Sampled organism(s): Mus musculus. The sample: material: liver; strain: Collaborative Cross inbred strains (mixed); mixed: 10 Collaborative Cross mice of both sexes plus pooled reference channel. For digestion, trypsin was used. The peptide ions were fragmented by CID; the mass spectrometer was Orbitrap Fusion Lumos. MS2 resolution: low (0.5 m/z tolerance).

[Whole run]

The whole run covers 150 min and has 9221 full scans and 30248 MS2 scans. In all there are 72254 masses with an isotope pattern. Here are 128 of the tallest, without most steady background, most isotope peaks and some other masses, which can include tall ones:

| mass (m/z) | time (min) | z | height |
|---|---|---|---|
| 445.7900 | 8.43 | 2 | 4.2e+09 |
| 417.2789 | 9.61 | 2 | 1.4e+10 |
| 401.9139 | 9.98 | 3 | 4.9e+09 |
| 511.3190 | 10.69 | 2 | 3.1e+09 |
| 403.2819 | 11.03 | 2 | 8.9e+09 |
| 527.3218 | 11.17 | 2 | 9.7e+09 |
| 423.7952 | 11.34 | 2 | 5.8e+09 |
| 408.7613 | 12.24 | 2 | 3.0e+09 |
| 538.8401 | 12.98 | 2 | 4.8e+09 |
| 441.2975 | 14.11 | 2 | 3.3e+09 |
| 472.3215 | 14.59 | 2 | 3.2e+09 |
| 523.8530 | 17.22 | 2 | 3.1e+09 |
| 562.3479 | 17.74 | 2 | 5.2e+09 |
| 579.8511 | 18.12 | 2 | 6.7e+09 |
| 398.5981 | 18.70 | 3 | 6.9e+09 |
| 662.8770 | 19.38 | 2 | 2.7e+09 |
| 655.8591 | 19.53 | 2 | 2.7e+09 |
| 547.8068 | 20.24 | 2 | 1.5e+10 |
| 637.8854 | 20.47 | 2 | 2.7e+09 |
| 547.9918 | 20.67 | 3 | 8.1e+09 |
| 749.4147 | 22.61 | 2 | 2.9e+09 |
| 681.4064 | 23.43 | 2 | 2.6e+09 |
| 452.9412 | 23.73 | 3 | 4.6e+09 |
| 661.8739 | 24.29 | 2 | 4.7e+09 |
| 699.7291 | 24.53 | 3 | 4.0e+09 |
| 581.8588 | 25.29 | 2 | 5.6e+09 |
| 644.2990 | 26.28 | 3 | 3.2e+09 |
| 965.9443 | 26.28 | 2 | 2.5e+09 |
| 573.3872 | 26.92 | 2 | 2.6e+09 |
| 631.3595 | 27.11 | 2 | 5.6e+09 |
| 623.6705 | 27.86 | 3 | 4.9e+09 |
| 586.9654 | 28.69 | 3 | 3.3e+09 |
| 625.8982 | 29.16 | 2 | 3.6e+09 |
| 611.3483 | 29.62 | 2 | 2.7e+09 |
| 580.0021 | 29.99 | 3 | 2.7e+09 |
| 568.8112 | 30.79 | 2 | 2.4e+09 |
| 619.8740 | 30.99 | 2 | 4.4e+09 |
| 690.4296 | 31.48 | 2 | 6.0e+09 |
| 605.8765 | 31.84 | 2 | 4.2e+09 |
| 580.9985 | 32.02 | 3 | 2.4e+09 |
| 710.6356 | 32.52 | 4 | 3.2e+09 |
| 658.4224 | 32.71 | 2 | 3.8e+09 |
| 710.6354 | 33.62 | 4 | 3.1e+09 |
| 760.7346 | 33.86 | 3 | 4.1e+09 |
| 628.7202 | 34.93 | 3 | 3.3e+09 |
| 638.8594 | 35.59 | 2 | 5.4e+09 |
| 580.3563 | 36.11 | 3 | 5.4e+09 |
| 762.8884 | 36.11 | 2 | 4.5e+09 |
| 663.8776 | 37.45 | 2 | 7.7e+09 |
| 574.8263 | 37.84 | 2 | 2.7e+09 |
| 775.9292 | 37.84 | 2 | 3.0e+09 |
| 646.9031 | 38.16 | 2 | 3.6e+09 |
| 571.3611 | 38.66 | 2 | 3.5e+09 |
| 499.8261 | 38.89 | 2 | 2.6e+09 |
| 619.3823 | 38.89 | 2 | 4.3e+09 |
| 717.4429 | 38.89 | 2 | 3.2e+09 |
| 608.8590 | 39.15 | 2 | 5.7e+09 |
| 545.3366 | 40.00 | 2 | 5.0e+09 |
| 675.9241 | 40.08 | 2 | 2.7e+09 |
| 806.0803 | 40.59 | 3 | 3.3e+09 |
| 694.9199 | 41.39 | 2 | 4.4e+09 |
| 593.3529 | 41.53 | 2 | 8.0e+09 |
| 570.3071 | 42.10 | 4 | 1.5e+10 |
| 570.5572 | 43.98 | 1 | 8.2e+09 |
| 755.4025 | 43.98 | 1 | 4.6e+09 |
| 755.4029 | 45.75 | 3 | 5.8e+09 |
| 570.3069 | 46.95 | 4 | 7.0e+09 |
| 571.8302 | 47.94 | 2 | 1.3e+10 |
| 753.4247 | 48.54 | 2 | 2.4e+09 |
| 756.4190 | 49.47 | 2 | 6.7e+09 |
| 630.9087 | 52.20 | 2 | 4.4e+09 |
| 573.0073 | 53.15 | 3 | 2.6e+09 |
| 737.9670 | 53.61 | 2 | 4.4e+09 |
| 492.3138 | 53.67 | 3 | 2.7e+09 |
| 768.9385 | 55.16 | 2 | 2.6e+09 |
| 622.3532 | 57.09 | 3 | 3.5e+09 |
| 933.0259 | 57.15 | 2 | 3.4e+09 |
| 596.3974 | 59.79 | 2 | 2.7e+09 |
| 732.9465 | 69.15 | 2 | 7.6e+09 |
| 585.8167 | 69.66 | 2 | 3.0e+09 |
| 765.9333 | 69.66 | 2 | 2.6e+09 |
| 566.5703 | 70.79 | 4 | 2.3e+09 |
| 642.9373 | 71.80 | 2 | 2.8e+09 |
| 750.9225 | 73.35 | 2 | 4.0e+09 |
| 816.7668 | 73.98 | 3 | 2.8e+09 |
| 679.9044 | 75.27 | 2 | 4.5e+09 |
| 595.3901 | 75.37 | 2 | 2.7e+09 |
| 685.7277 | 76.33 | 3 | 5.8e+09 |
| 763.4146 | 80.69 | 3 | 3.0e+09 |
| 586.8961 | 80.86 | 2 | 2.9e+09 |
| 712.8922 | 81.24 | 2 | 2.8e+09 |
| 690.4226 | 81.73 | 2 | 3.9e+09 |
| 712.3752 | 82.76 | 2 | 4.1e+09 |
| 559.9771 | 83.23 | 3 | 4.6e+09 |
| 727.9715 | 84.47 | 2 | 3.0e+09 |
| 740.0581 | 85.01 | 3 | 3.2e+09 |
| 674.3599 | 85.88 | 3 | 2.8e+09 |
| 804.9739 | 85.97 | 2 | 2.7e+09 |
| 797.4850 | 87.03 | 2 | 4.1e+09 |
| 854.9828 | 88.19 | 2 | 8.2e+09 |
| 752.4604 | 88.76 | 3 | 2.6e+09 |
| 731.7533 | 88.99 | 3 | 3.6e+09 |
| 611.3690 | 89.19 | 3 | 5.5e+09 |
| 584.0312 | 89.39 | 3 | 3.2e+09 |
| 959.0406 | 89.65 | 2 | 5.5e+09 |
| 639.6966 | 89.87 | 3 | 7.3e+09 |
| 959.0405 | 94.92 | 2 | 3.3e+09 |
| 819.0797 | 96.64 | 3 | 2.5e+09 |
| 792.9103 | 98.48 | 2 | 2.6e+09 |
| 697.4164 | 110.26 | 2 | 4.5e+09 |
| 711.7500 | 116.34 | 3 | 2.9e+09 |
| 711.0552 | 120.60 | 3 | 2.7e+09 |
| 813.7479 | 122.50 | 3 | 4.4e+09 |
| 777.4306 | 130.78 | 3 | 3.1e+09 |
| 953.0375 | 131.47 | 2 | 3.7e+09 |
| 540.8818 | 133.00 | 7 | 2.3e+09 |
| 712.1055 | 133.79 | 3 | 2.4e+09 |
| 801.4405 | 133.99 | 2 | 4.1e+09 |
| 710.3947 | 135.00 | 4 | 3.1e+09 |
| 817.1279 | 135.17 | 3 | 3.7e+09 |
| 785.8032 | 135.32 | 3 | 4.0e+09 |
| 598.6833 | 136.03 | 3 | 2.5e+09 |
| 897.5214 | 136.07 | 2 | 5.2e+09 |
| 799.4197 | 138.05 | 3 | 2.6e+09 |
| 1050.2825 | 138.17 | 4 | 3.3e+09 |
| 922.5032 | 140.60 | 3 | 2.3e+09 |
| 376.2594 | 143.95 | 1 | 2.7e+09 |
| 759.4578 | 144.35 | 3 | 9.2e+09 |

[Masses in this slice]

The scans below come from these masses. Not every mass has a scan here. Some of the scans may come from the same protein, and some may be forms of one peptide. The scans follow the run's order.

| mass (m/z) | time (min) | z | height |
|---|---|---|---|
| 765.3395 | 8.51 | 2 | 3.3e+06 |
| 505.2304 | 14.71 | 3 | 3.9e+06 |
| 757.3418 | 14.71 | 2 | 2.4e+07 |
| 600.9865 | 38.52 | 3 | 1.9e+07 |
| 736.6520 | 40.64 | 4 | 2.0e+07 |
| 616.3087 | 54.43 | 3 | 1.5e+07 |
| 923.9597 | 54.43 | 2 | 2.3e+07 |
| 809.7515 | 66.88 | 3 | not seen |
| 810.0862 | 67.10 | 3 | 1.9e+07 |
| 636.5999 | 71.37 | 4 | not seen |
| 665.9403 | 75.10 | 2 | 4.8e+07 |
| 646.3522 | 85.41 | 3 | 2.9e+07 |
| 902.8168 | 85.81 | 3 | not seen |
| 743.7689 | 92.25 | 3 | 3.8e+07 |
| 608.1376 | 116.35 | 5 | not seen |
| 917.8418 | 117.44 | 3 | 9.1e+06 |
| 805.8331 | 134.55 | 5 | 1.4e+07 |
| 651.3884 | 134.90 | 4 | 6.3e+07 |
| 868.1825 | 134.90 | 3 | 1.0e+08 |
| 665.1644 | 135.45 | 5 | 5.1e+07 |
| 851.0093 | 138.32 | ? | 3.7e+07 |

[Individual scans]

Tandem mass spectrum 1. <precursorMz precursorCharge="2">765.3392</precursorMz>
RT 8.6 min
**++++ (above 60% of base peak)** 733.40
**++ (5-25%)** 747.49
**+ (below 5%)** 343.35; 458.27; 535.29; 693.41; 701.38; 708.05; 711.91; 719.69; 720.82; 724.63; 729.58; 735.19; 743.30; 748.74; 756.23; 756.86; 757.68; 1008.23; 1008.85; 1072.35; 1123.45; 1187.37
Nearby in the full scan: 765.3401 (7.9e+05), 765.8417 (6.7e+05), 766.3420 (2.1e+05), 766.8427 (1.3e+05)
Fragment annotation:
1072.35 → y9
458.27 → b2
756.23 → precursor-H2O^2+
Leading candidate: (+229.16)-IDM(+15.99)SSNNGC(+57.02)MR (30%); alternatively (+229.16)-IDMSSNNGC(+57.02)M(+15.99)R (25%)
Protein: Bifunctional glutamate/proline--tRNA ligase (Eprs1, Q8CGC7), if the peptide is right

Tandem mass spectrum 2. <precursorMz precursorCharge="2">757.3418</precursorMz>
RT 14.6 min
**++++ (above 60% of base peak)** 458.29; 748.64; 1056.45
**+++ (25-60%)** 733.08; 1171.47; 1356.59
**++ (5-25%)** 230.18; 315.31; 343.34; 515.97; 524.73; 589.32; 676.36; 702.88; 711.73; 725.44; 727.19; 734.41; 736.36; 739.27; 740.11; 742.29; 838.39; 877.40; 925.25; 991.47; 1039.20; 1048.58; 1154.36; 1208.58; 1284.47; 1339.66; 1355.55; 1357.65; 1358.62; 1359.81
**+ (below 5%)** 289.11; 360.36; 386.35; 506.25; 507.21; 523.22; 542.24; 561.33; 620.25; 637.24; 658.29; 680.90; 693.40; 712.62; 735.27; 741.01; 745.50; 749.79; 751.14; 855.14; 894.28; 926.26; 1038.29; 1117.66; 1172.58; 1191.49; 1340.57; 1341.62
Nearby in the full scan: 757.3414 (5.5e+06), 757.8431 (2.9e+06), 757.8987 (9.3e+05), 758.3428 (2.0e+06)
Fragment annotation:
523.22 → y4
637.24 → y5
838.39 → y7
1056.45 → y9
1171.47 → y10
343.34 → b1
458.29 → b2
589.32 → b3
676.36 → b4
877.40 → b6
991.47 → b7
1048.58 → b8
1208.58 → b9
1339.66 → b10
289.11 → y2-NH3
506.25 → y4-NH3
620.25 → y5-NH3
1154.36 → y10-NH3
658.29 → b4-H2O
745.50 → b5-H2O
1191.49 → b9-NH3
315.31 → a1
561.33 → a3
748.64 → precursor-H2O^2+
1172.58 → y10 13C
1340.57 → b10 13C
Leading candidate: (+229.16)-IDMSSNNGC(+57.02)MR (99%)
Protein: Bifunctional glutamate/proline--tRNA ligase (Eprs1, Q8CGC7)

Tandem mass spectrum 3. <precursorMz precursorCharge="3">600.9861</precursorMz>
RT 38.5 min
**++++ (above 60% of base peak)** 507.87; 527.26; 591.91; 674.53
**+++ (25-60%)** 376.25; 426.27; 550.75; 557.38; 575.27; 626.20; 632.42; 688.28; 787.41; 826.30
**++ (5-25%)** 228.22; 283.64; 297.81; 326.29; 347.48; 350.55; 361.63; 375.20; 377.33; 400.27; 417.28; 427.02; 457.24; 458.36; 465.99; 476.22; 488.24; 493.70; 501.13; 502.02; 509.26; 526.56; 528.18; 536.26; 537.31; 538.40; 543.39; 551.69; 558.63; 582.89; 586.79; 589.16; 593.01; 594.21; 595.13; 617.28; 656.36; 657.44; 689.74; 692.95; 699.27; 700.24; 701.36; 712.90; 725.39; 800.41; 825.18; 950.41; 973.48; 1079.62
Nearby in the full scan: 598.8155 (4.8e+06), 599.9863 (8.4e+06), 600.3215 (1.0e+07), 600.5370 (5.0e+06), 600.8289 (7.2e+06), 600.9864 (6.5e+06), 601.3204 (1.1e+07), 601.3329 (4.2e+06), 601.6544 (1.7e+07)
Fragment annotation:
417.28 → y3
488.24 → y4
617.28 → y5
688.28 → y6
787.41 → y7
950.41 → y8
476.22 → y8^2+
1079.62 → y9
701.36 → y13^2+
400.27 → b2
457.24 → b3
297.81 → b4^2+
326.29 → b5^2+
361.63 → b6^2+
426.27 → b7^2+
507.87 → b8^2+
557.38 → b9^2+
Leading candidate: (+229.16)-IGGHGAEYVAEALER (99%)
Protein: a variant or close relative of Hemoglobin subunit alpha (Hba, P01942)

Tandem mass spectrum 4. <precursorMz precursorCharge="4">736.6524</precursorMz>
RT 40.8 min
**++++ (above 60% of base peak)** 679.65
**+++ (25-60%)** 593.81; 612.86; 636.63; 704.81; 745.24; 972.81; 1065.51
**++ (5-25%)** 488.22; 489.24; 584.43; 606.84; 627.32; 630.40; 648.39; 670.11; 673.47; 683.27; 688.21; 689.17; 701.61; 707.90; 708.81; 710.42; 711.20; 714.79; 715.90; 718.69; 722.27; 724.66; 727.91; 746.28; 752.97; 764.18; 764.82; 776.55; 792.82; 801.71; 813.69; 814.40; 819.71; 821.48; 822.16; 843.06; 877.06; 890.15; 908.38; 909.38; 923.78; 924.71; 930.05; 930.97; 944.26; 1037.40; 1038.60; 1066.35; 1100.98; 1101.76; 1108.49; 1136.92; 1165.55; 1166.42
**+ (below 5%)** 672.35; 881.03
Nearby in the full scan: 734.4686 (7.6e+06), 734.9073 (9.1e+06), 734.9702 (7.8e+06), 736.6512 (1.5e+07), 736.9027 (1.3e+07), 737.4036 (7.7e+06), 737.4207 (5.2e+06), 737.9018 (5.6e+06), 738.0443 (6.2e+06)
Fragment annotation:
488.22 → y4
688.21 → y6
745.24 → y7
908.38 → y8
1037.40 → y9
1108.49 → y10
1165.55 → y11
972.81 → y17^2+
1065.51 → y18^2+
1100.98 → y19^2+
672.35 → b4
814.40 → b6
707.90 → b9^2+
821.48 → b12^2+
890.15 → b13^2+
593.81 → b13^3+
612.86 → b14^3+
636.63 → b15^3+
679.65 → b16^3+
819.71 → b20^3+
746.28 → y7 13C
909.38 → y8 13C
1166.42 → y11 13C
Leading candidate: SNIK(+229.16)AAWGK(+229.16)IGGHGAEYGAEALER (99%)
Protein: Hemoglobin subunit alpha (Hba, P01942) (or a close relative)

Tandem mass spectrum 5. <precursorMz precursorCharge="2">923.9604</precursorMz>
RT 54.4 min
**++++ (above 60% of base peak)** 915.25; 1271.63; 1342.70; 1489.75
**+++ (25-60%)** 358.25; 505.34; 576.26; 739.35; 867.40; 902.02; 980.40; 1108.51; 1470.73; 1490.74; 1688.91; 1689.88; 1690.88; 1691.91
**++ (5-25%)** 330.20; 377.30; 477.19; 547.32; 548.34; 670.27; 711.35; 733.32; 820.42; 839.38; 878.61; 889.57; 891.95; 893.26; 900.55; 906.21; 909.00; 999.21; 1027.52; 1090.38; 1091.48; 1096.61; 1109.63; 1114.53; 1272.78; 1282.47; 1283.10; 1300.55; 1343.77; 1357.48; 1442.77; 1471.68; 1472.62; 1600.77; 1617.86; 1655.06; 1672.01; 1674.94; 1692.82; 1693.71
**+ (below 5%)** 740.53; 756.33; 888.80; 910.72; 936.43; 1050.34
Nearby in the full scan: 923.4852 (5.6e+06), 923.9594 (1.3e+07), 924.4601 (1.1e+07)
Fragment annotation:
377.30 → y3
547.32 → y5
733.32 → y6
820.42 → y7
980.40 → y8
1108.51 → y9
1271.63 → y10
1342.70 → y11
1489.75 → y12
358.25 → b1
505.34 → b2
576.26 → b3
739.35 → b4
867.40 → b5
1027.52 → b6
1114.53 → b7
1300.55 → b8
1470.73 → b10
1090.38 → y9-H2O
1096.61 → b7-H2O
1282.47 → b8-H2O
330.20 → a1
477.19 → a2
711.35 → a4
839.38 → a5
1442.77 → a10
915.25 → precursor-H2O^2+
740.53 → b4 13C
1109.63 → y9 13C
1272.78 → y10 13C
1343.77 → y11 13C
1490.74 → y12 13C
Leading candidate: (+229.16)-QFAYQC(+57.02)SWGLTTR (99%)
Protein: Bifunctional glutamate/proline--tRNA ligase (Eprs1, Q8CGC7)

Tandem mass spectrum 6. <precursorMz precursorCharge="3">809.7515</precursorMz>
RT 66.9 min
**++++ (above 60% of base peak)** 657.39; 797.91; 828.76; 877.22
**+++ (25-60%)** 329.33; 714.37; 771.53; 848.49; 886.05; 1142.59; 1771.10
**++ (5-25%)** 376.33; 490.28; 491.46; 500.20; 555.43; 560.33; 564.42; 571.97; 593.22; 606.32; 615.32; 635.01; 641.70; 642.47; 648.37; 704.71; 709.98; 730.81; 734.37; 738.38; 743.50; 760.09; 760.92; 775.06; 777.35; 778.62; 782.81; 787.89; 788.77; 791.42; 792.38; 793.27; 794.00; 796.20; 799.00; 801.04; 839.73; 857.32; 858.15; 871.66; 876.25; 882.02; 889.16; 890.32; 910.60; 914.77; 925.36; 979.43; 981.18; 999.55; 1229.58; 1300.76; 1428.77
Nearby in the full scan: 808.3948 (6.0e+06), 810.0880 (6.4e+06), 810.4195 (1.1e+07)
Fragment annotation:
376.33 → y1
560.33 → y3
657.39 → y4
329.33 → y4^2+
714.37 → y5
771.53 → y6
999.55 → y9
500.20 → y9^2+
564.42 → y10^2+
848.49 → b6
979.43 → b7
1142.59 → b8
1229.58 → b9
1300.76 → b10
1428.77 → b11
743.50 → b12^2+
857.32 → b15^2+
1771.10 → b16
886.05 → b16^2+
555.43 → y10-H2O^2+
734.37 → b12-H2O^2+
791.42 → b13-H2O^2+
877.22 → b16-H2O^2+
828.76 → b14^2+ or y7
925.36 → b17-H2O^2+ or y8-NH3
Leading candidate: (+229.16)-LGGLDYMYSAQGNGGGPPSK(+229.16) (99%)
Protein: N-terminal kinase-like protein (Scyl1, Q9EQC5)

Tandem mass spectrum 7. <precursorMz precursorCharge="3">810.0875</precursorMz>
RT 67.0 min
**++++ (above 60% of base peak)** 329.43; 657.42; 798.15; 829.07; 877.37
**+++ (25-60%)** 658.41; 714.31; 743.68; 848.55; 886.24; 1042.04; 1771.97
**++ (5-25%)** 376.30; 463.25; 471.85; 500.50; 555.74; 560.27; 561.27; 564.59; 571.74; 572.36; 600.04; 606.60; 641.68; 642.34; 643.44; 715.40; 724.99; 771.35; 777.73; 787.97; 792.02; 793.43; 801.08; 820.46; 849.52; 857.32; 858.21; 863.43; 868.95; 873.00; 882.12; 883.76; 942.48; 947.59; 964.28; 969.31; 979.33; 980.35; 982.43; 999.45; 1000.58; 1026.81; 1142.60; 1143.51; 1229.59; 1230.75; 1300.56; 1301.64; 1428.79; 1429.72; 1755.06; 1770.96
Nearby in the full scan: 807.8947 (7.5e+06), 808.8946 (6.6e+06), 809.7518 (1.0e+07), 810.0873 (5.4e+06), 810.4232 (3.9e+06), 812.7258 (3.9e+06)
Fragment annotation:
376.30 → y1
463.25 → y2
560.27 → y3
657.42 → y4
329.43 → y4^2+
714.31 → y5
771.35 → y6
942.48 → y8
471.85 → y8^2+
999.45 → y9
500.50 → y9^2+
564.59 → y10^2+
600.04 → y11^2+
643.44 → y12^2+
724.99 → y13^2+
979.33 → b7
1142.60 → b8
1229.59 → b9
1300.56 → b10
1428.79 → b11
743.68 → b12^2+
829.07 → b14^2+
857.32 → b15^2+
1770.96 → b16
886.24 → b16^2+
1026.81 → b19^2+
982.43 → y9-NH3
877.37 → b16-H2O^2+
848.55 → b6 or b15-H2O^2+
561.27 → y3 13C
658.41 → y4 13C
715.40 → y5 13C
1000.58 → y9 13C
1429.72 → b11 13C
Leading candidate: (+229.16)-LGGLDYMYSAQGNGGGPPSK(+229.16) with an M+1 precursor (98%)
Protein: N-terminal kinase-like protein (Scyl1, Q9EQC5)

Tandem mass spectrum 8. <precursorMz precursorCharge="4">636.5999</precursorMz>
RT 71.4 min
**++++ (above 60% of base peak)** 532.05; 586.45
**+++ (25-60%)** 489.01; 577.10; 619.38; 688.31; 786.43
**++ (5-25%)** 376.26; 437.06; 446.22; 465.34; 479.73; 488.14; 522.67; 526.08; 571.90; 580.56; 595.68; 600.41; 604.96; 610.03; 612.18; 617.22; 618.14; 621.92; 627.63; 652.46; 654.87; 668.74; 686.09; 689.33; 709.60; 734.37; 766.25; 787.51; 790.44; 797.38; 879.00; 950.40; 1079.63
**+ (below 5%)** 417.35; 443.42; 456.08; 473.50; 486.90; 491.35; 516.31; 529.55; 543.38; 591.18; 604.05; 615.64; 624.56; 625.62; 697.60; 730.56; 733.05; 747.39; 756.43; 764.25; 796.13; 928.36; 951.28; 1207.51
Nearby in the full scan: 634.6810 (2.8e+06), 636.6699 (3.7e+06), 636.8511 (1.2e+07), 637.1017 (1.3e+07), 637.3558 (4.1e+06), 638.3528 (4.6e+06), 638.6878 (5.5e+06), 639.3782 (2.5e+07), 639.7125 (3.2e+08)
Relative to scan 3, the neutral mass is about 742.43 Da heavier. Recurring here: scan 3's y3, y4, y5, y6, y8 and y9. Shifted by that mass, divided by the ion's charge: scan 3's b4^2+ to 668.74 (b9^2+ here), b5^2+ to 697.60 (b10^2+ here), b6^2+ to 733.05 (b11^2+ here), b7^2+ to 797.38 (b12^2+ here), b8^2+ to 879.00 (b13^2+ here).
Fragment annotation:
417.35 → y3
488.14 → y4
617.22 → y5
688.31 → y6
950.40 → y8
1079.63 → y9
1207.51 → y11
786.43 → y15^2+
668.74 → b9^2+
697.60 → b10^2+
465.34 → b10^3+
733.05 → b11^2+
489.01 → b11^3+
797.38 → b12^2+
532.05 → b12^3+
879.00 → b13^2+
586.45 → b13^3+
619.38 → b14^3+
686.09 → b16^3+
600.41 → b8^2+ or y5-NH3
618.14 → y5 13C
689.33 → y6 13C
951.28 → y8 13C
Leading candidate: (+229.16)-AAWGK(+229.16)IGGHGAEYVAEALER (99%)
Protein: a variant or close relative of Hemoglobin subunit alpha (Hba, P01942)

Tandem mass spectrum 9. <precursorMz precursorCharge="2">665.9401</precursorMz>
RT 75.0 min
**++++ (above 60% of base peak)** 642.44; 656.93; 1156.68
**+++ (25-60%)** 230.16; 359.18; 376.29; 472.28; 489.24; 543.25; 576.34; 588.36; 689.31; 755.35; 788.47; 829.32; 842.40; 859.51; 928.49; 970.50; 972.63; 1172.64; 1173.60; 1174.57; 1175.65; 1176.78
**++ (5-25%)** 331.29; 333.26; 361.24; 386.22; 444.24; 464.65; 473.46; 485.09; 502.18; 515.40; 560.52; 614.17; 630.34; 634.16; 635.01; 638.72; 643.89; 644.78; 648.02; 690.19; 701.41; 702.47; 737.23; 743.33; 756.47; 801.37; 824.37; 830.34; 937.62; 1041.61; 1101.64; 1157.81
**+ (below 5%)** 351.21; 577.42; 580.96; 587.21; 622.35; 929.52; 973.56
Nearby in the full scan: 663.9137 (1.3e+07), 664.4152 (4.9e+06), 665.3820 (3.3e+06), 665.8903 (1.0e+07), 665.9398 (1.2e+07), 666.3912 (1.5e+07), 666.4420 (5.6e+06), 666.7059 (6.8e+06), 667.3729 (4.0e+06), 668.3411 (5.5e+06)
Fragment annotation:
376.29 → y1
489.24 → y2
576.34 → y3
689.31 → y4
788.47 → y5
859.51 → y6
972.63 → y7
359.18 → b1
472.28 → b2
543.25 → b3
642.44 → b4
755.35 → b5
842.40 → b6
824.37 → b6-H2O
937.62 → b7-H2O
331.29 → a1
444.24 → a2
515.40 → a3
656.93 → precursor-H2O^2+
473.46 → b2 13C
577.42 → y3 13C
690.19 → y4 13C
756.47 → b5 13C
973.56 → y7 13C
Leading candidate: (+229.16)-ELAVISLK(+229.16) (99%)
Protein: KICSTOR complex protein kaptin (Kptn, Q8VCX6)

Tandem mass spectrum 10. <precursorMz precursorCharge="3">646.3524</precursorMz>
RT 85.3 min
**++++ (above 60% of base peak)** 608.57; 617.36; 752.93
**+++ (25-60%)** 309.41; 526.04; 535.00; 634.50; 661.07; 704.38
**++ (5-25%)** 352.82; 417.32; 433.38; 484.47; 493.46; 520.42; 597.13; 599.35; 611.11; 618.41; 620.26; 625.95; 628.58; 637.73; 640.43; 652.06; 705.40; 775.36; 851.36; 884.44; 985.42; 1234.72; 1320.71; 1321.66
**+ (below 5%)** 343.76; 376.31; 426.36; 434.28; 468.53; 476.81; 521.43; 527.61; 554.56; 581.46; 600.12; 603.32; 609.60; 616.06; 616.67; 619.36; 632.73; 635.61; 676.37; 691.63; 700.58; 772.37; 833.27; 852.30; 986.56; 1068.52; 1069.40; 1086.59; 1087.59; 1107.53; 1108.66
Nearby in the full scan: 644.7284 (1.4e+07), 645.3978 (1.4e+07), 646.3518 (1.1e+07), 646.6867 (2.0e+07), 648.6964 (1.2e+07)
Fragment annotation:
376.31 → y1
433.38 → y2
520.42 → y3
617.36 → y4
309.41 → y4^2+
704.38 → y5
352.82 → y5^2+
851.36 → y6
476.81 → y7^2+
884.44 → b6
985.42 → b7
493.46 → b7^2+
1086.59 → b8
1320.71 → b10
661.07 → b10^2+
752.93 → b12^2+
599.35 → y4-H2O
1068.52 → b8-H2O
535.00 → b8-H2O^2+
608.57 → b9-H2O^2+
434.28 → y2 13C
521.43 → y3 13C
618.41 → y4 13C
705.40 → y5 13C
852.30 → y6 13C
986.56 → b7 13C
1069.40 → b8-H2O 13C
1087.59 → b8 13C
Leading candidate: (+229.16)-GYSFSLTTFSPSGK(+229.16) (99%)
Protein: Proteasome subunit alpha type-2 (Psma2, P49722)

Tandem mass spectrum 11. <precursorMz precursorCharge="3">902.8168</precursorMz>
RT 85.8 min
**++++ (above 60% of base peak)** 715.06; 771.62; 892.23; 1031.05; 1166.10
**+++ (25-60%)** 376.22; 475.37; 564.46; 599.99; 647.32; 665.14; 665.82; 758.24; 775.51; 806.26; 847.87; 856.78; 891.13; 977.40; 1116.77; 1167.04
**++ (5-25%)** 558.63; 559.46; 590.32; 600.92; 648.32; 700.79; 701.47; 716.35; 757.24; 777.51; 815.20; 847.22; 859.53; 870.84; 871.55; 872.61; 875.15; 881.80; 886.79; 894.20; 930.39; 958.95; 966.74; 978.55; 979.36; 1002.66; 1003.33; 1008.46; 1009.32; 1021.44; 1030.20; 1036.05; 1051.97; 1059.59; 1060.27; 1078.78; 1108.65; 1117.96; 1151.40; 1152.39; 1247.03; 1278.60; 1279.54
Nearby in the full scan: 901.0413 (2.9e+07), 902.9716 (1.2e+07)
Fragment annotation:
376.22 → y1
475.37 → y2
590.32 → y3
647.32 → y4
775.51 → y5
977.40 → y7
1078.78 → y8
1278.60 → y10
564.46 → b8^2+
599.99 → b9^2+
665.82 → b10^2+
715.06 → b11^2+
771.62 → b12^2+
815.20 → b13^2+
966.74 → b16^2+
1116.77 → b19^2+
1166.10 → b20^2+
892.23 → b15-H2O^2+
648.32 → y4 13C
978.55 → y7 13C
1279.54 → y10 13C
Leading candidate: (+229.16)-QAEVLGYHAMVLSTAMQGDVK(+229.16) (99%)
Protein: Glycerate kinase (Glyctk, Q8QZY2)

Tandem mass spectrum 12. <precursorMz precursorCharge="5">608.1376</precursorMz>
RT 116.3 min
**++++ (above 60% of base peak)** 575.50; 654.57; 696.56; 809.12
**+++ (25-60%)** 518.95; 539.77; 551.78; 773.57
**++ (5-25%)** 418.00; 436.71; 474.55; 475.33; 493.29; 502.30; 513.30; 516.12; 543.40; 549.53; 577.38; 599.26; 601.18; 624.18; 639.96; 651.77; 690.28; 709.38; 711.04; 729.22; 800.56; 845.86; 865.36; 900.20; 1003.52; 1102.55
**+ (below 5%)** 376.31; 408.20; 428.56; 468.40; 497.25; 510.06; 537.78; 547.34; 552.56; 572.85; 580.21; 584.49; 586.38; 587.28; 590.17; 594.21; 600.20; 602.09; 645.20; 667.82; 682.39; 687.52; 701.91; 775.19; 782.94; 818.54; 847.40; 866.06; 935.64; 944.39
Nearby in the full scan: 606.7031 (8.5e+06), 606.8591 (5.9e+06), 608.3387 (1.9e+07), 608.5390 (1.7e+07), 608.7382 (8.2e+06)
Fragment annotation:
376.31 → y1
513.30 → y2
584.49 → y3
418.00 → y5^2+
518.95 → y7^2+
575.50 → y8^2+
654.57 → y10^2+
711.04 → y11^2+
775.19 → y13^2+
549.53 → y14^3+
599.26 → b4
639.96 → b11^2+
696.56 → b12^2+
773.57 → b14^2+
809.12 → b15^2+
865.36 → b16^2+
Leading candidate: (+229.16)-ALANAAGHLDDLPGALSALSDLHAHK(+229.16) (99%)
Protein: a variant or close relative of Hemoglobin subunit alpha (Hba, P01942)

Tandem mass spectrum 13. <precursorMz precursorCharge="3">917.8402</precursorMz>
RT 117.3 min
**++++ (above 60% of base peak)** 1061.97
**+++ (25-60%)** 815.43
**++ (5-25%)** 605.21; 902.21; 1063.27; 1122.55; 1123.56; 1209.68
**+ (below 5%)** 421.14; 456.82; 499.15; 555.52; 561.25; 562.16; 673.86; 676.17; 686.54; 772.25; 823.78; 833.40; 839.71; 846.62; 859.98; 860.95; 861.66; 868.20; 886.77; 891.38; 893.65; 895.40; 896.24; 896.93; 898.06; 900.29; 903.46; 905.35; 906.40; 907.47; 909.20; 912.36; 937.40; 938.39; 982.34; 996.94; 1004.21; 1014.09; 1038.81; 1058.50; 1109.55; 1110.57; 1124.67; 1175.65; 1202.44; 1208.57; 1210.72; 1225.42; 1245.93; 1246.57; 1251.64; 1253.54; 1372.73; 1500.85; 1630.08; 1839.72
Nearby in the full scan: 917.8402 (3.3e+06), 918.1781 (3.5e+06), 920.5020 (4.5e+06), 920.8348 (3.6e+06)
Fragment annotation:
912.36 → y8
456.82 → y8^2+
1122.55 → y10
1251.64 → y11
833.40 → b5
1109.55 → b7
1208.57 → b8
605.21 → b8^2+
1500.85 → b10
1110.57 → b7 13C
Leading candidate: (+229.16)-LAQQYYLVYQ(+0.98)EPIPTAQLVQR (35%); alternatively (+229.16)-LAQQ(+0.98)YYLVYQEPIPTAQLVQR (10%); alternatively (+229.16)-LAQ(+0.98)QYYLVYQEPIPTAQLVQR (10%); alternatively (+229.16)-LAQQYYLVYQEPIPTAQLVQR with an M+1 precursor (5%)
Protein: Proteasome subunit alpha type-2 (Psma2, P49722), if the peptide is right

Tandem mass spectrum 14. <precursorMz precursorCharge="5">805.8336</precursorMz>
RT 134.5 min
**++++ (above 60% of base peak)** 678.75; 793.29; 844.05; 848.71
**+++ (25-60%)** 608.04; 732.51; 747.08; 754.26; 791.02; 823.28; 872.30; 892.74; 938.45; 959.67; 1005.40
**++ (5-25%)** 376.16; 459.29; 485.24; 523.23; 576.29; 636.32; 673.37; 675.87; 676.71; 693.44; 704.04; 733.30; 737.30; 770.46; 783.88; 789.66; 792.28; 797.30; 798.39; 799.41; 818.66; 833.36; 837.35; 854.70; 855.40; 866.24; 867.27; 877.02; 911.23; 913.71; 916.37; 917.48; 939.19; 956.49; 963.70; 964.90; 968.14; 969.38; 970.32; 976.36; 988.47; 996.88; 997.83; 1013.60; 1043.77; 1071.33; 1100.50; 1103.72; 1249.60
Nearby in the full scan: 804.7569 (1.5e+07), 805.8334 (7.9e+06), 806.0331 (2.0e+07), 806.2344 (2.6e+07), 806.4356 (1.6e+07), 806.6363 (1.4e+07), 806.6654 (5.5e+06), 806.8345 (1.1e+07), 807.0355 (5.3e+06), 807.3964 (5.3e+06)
Fragment annotation:
376.16 → y1
523.23 → y2
636.32 → y3
737.30 → y4
866.24 → y5
1013.60 → y6
996.88 → y14^2+
892.74 → y18^3+
938.45 → y19^3+
799.41 → b5
969.38 → b7
1100.50 → b8
675.87 → b10^2+
732.51 → b11^2+
911.23 → b12^2+
959.67 → b13^2+
678.75 → b14^3+
Leading candidate: (+229.16)-VILEDVAMLHIK(+229.16)PDQFTYTSDHFETIM(+15.99)K(+229.16) (99%)
Protein: Bifunctional glutamate/proline--tRNA ligase (Eprs1, Q8CGC7)

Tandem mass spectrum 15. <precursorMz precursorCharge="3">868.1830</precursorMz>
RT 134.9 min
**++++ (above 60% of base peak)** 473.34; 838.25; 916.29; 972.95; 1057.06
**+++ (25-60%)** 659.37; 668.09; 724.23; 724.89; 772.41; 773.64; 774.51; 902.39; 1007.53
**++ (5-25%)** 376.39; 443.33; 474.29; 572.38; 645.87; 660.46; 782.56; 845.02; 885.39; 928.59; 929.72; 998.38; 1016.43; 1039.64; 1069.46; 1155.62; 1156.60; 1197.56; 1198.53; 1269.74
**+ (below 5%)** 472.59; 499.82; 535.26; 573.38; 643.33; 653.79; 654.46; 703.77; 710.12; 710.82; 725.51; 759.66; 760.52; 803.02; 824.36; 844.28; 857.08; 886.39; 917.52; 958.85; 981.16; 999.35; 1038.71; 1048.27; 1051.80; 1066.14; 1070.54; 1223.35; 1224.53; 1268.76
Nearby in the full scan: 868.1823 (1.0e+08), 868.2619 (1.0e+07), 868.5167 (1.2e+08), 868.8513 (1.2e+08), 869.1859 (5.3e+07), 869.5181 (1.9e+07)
Fragment annotation:
376.39 → y1
473.34 → y2
572.38 → y3
659.37 → y4
928.59 → y7
1155.62 → y9
1268.76 → y10
803.02 → y13^2+
443.33 → b3
643.33 → b5
885.39 → b7
1197.56 → b10
668.09 → b11^2+
724.89 → b12^2+
773.64 → b13^2+
838.25 → b14^2+
972.95 → b17^2+
1016.43 → b18^2+
1038.71 → y8-H2O
1039.64 → y8-NH3
772.41 → b6 or y5
916.29 → y15^2+ or b16^2+
1007.53 → b18-H2O^2+ or b18-NH3^2+
1057.06 → b19-H2O^2+ or b19-NH3^2+
474.29 → y2 13C
573.38 → y3 13C
660.46 → y4 13C
886.39 → b7 13C
929.72 → y7 13C
1156.60 → y9 13C
Leading candidate: (+229.16)-AAAAEELLAQHLVQGVISVPK(+229.16) (99%)
Protein: Glycerate kinase (Glyctk, Q8QZY2)

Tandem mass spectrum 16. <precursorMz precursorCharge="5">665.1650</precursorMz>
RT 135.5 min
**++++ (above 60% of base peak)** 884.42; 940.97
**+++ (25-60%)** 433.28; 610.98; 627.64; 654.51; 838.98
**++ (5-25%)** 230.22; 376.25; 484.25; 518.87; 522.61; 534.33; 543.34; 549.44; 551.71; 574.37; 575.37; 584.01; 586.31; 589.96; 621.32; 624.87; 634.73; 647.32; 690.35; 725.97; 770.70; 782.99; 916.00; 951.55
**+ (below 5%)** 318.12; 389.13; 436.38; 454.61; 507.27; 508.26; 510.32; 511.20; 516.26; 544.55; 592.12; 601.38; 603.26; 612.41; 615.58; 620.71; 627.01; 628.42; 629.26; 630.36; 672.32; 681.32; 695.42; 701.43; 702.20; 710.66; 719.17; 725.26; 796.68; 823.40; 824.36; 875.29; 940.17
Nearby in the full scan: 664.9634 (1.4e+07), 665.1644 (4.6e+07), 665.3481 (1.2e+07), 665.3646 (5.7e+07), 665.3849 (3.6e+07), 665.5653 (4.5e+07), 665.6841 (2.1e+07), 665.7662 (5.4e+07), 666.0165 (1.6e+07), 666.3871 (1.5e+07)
Relative to scan 12, this peptide measures about 285.14 Da heavier. Recurring here: scan 12's y1, y7^2+, y10^2+ and y14^3+. Moved by the same mass, divided by the ion's charge: scan 12's b4 to 884.42 (b7 here), b12^2+ to 838.98 (b15^2+ here), b14^2+ to 916.00 (b17^2+ here), b15^2+ to 951.55 (b18^2+ here).
Fragment annotation:
376.25 → y1
518.87 → y7^2+
654.51 → y10^2+
823.40 → y14^2+
549.44 → y14^3+
586.31 → b4
884.42 → b7
838.98 → b15^2+
916.00 → b17^2+
951.55 → b18^2+
610.98 → b11^2+ or y9^2+
Leading candidate: (+229.16)-VADALANAAGHLDDLPGALSALSDLHAHK(+229.16) (99%)
Protein: a variant or close relative of Hemoglobin subunit alpha (Hba, P01942)

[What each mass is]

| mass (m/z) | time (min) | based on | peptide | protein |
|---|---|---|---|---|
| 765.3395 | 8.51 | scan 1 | (+229.16)-IDM(+15.99)SSNNGC(+57.02)MR (only a guess) | Eprs1, if the peptide is right |
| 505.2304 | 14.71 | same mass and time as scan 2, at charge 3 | (+229.16)-IDMSSNNGC(+57.02)MR | Eprs1 |
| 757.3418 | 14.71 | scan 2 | (+229.16)-IDMSSNNGC(+57.02)MR | Eprs1 |
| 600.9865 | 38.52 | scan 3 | (+229.16)-IGGHGAEYVAEALER | a variant or close relative of Hba |
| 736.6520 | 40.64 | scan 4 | SNIK(+229.16)AAWGK(+229.16)IGGHGAEYGAEALER | Hba (or a close relative) |
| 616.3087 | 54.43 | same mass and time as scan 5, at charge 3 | (+229.16)-QFAYQC(+57.02)SWGLTTR | Eprs1 |
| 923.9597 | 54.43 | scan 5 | (+229.16)-QFAYQC(+57.02)SWGLTTR | Eprs1 |
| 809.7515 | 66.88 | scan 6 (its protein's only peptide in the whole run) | (+229.16)-LGGLDYMYSAQGNGGGPPSK(+229.16) | Scyl1 (rests on one peptide) |
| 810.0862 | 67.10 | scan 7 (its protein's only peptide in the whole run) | (+229.16)-LGGLDYMYSAQGNGGGPPSK(+229.16) with an M+1 precursor | Scyl1 (rests on one peptide) |
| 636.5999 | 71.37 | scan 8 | (+229.16)-AAWGK(+229.16)IGGHGAEYVAEALER | a variant or close relative of Hba |
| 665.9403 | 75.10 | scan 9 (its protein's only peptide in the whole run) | (+229.16)-ELAVISLK(+229.16) | Kptn (rests on one peptide) |
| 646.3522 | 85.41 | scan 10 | (+229.16)-GYSFSLTTFSPSGK(+229.16) | Psma2 |
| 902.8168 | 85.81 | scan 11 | (+229.16)-QAEVLGYHAMVLSTAMQGDVK(+229.16) | Glyctk |
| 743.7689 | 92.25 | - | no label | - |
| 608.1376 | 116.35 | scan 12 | (+229.16)-ALANAAGHLDDLPGALSALSDLHAHK(+229.16) | a variant or close relative of Hba |
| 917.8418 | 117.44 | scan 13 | (+229.16)-LAQQYYLVYQ(+0.98)EPIPTAQLVQR (only a guess) | Psma2, if the peptide is right |
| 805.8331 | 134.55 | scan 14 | (+229.16)-VILEDVAMLHIK(+229.16)PDQFTYTSDHFETIM(+15.99)K(+229.16) | Eprs1 |
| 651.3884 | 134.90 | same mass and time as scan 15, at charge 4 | (+229.16)-AAAAEELLAQHLVQGVISVPK(+229.16) | Glyctk |
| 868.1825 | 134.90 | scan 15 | (+229.16)-AAAAEELLAQHLVQGVISVPK(+229.16) | Glyctk |
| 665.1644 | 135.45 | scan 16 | (+229.16)-VADALANAAGHLDDLPGALSALSDLHAHK(+229.16) | a variant or close relative of Hba |
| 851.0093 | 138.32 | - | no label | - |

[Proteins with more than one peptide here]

- Scans 2, 5 and 14: 3 peptides of Bifunctional glutamate/proline--tRNA ligase (Eprs1, Q8CGC7). These scans cover residues 251-278, 342-352 and 1266-1278 of its 1512 residues. Scan 1 may belong here too.
- Scans 3, 4, 8, 12 and 16: 5 peptides of Hemoglobin subunit alpha (Hba, P01942) or of its close relatives.
- Scans 11 and 15: 2 peptides of Glycerate kinase (Glyctk, Q8QZY2). These scans cover residues 94-114 and 322-342 of its 523 residues.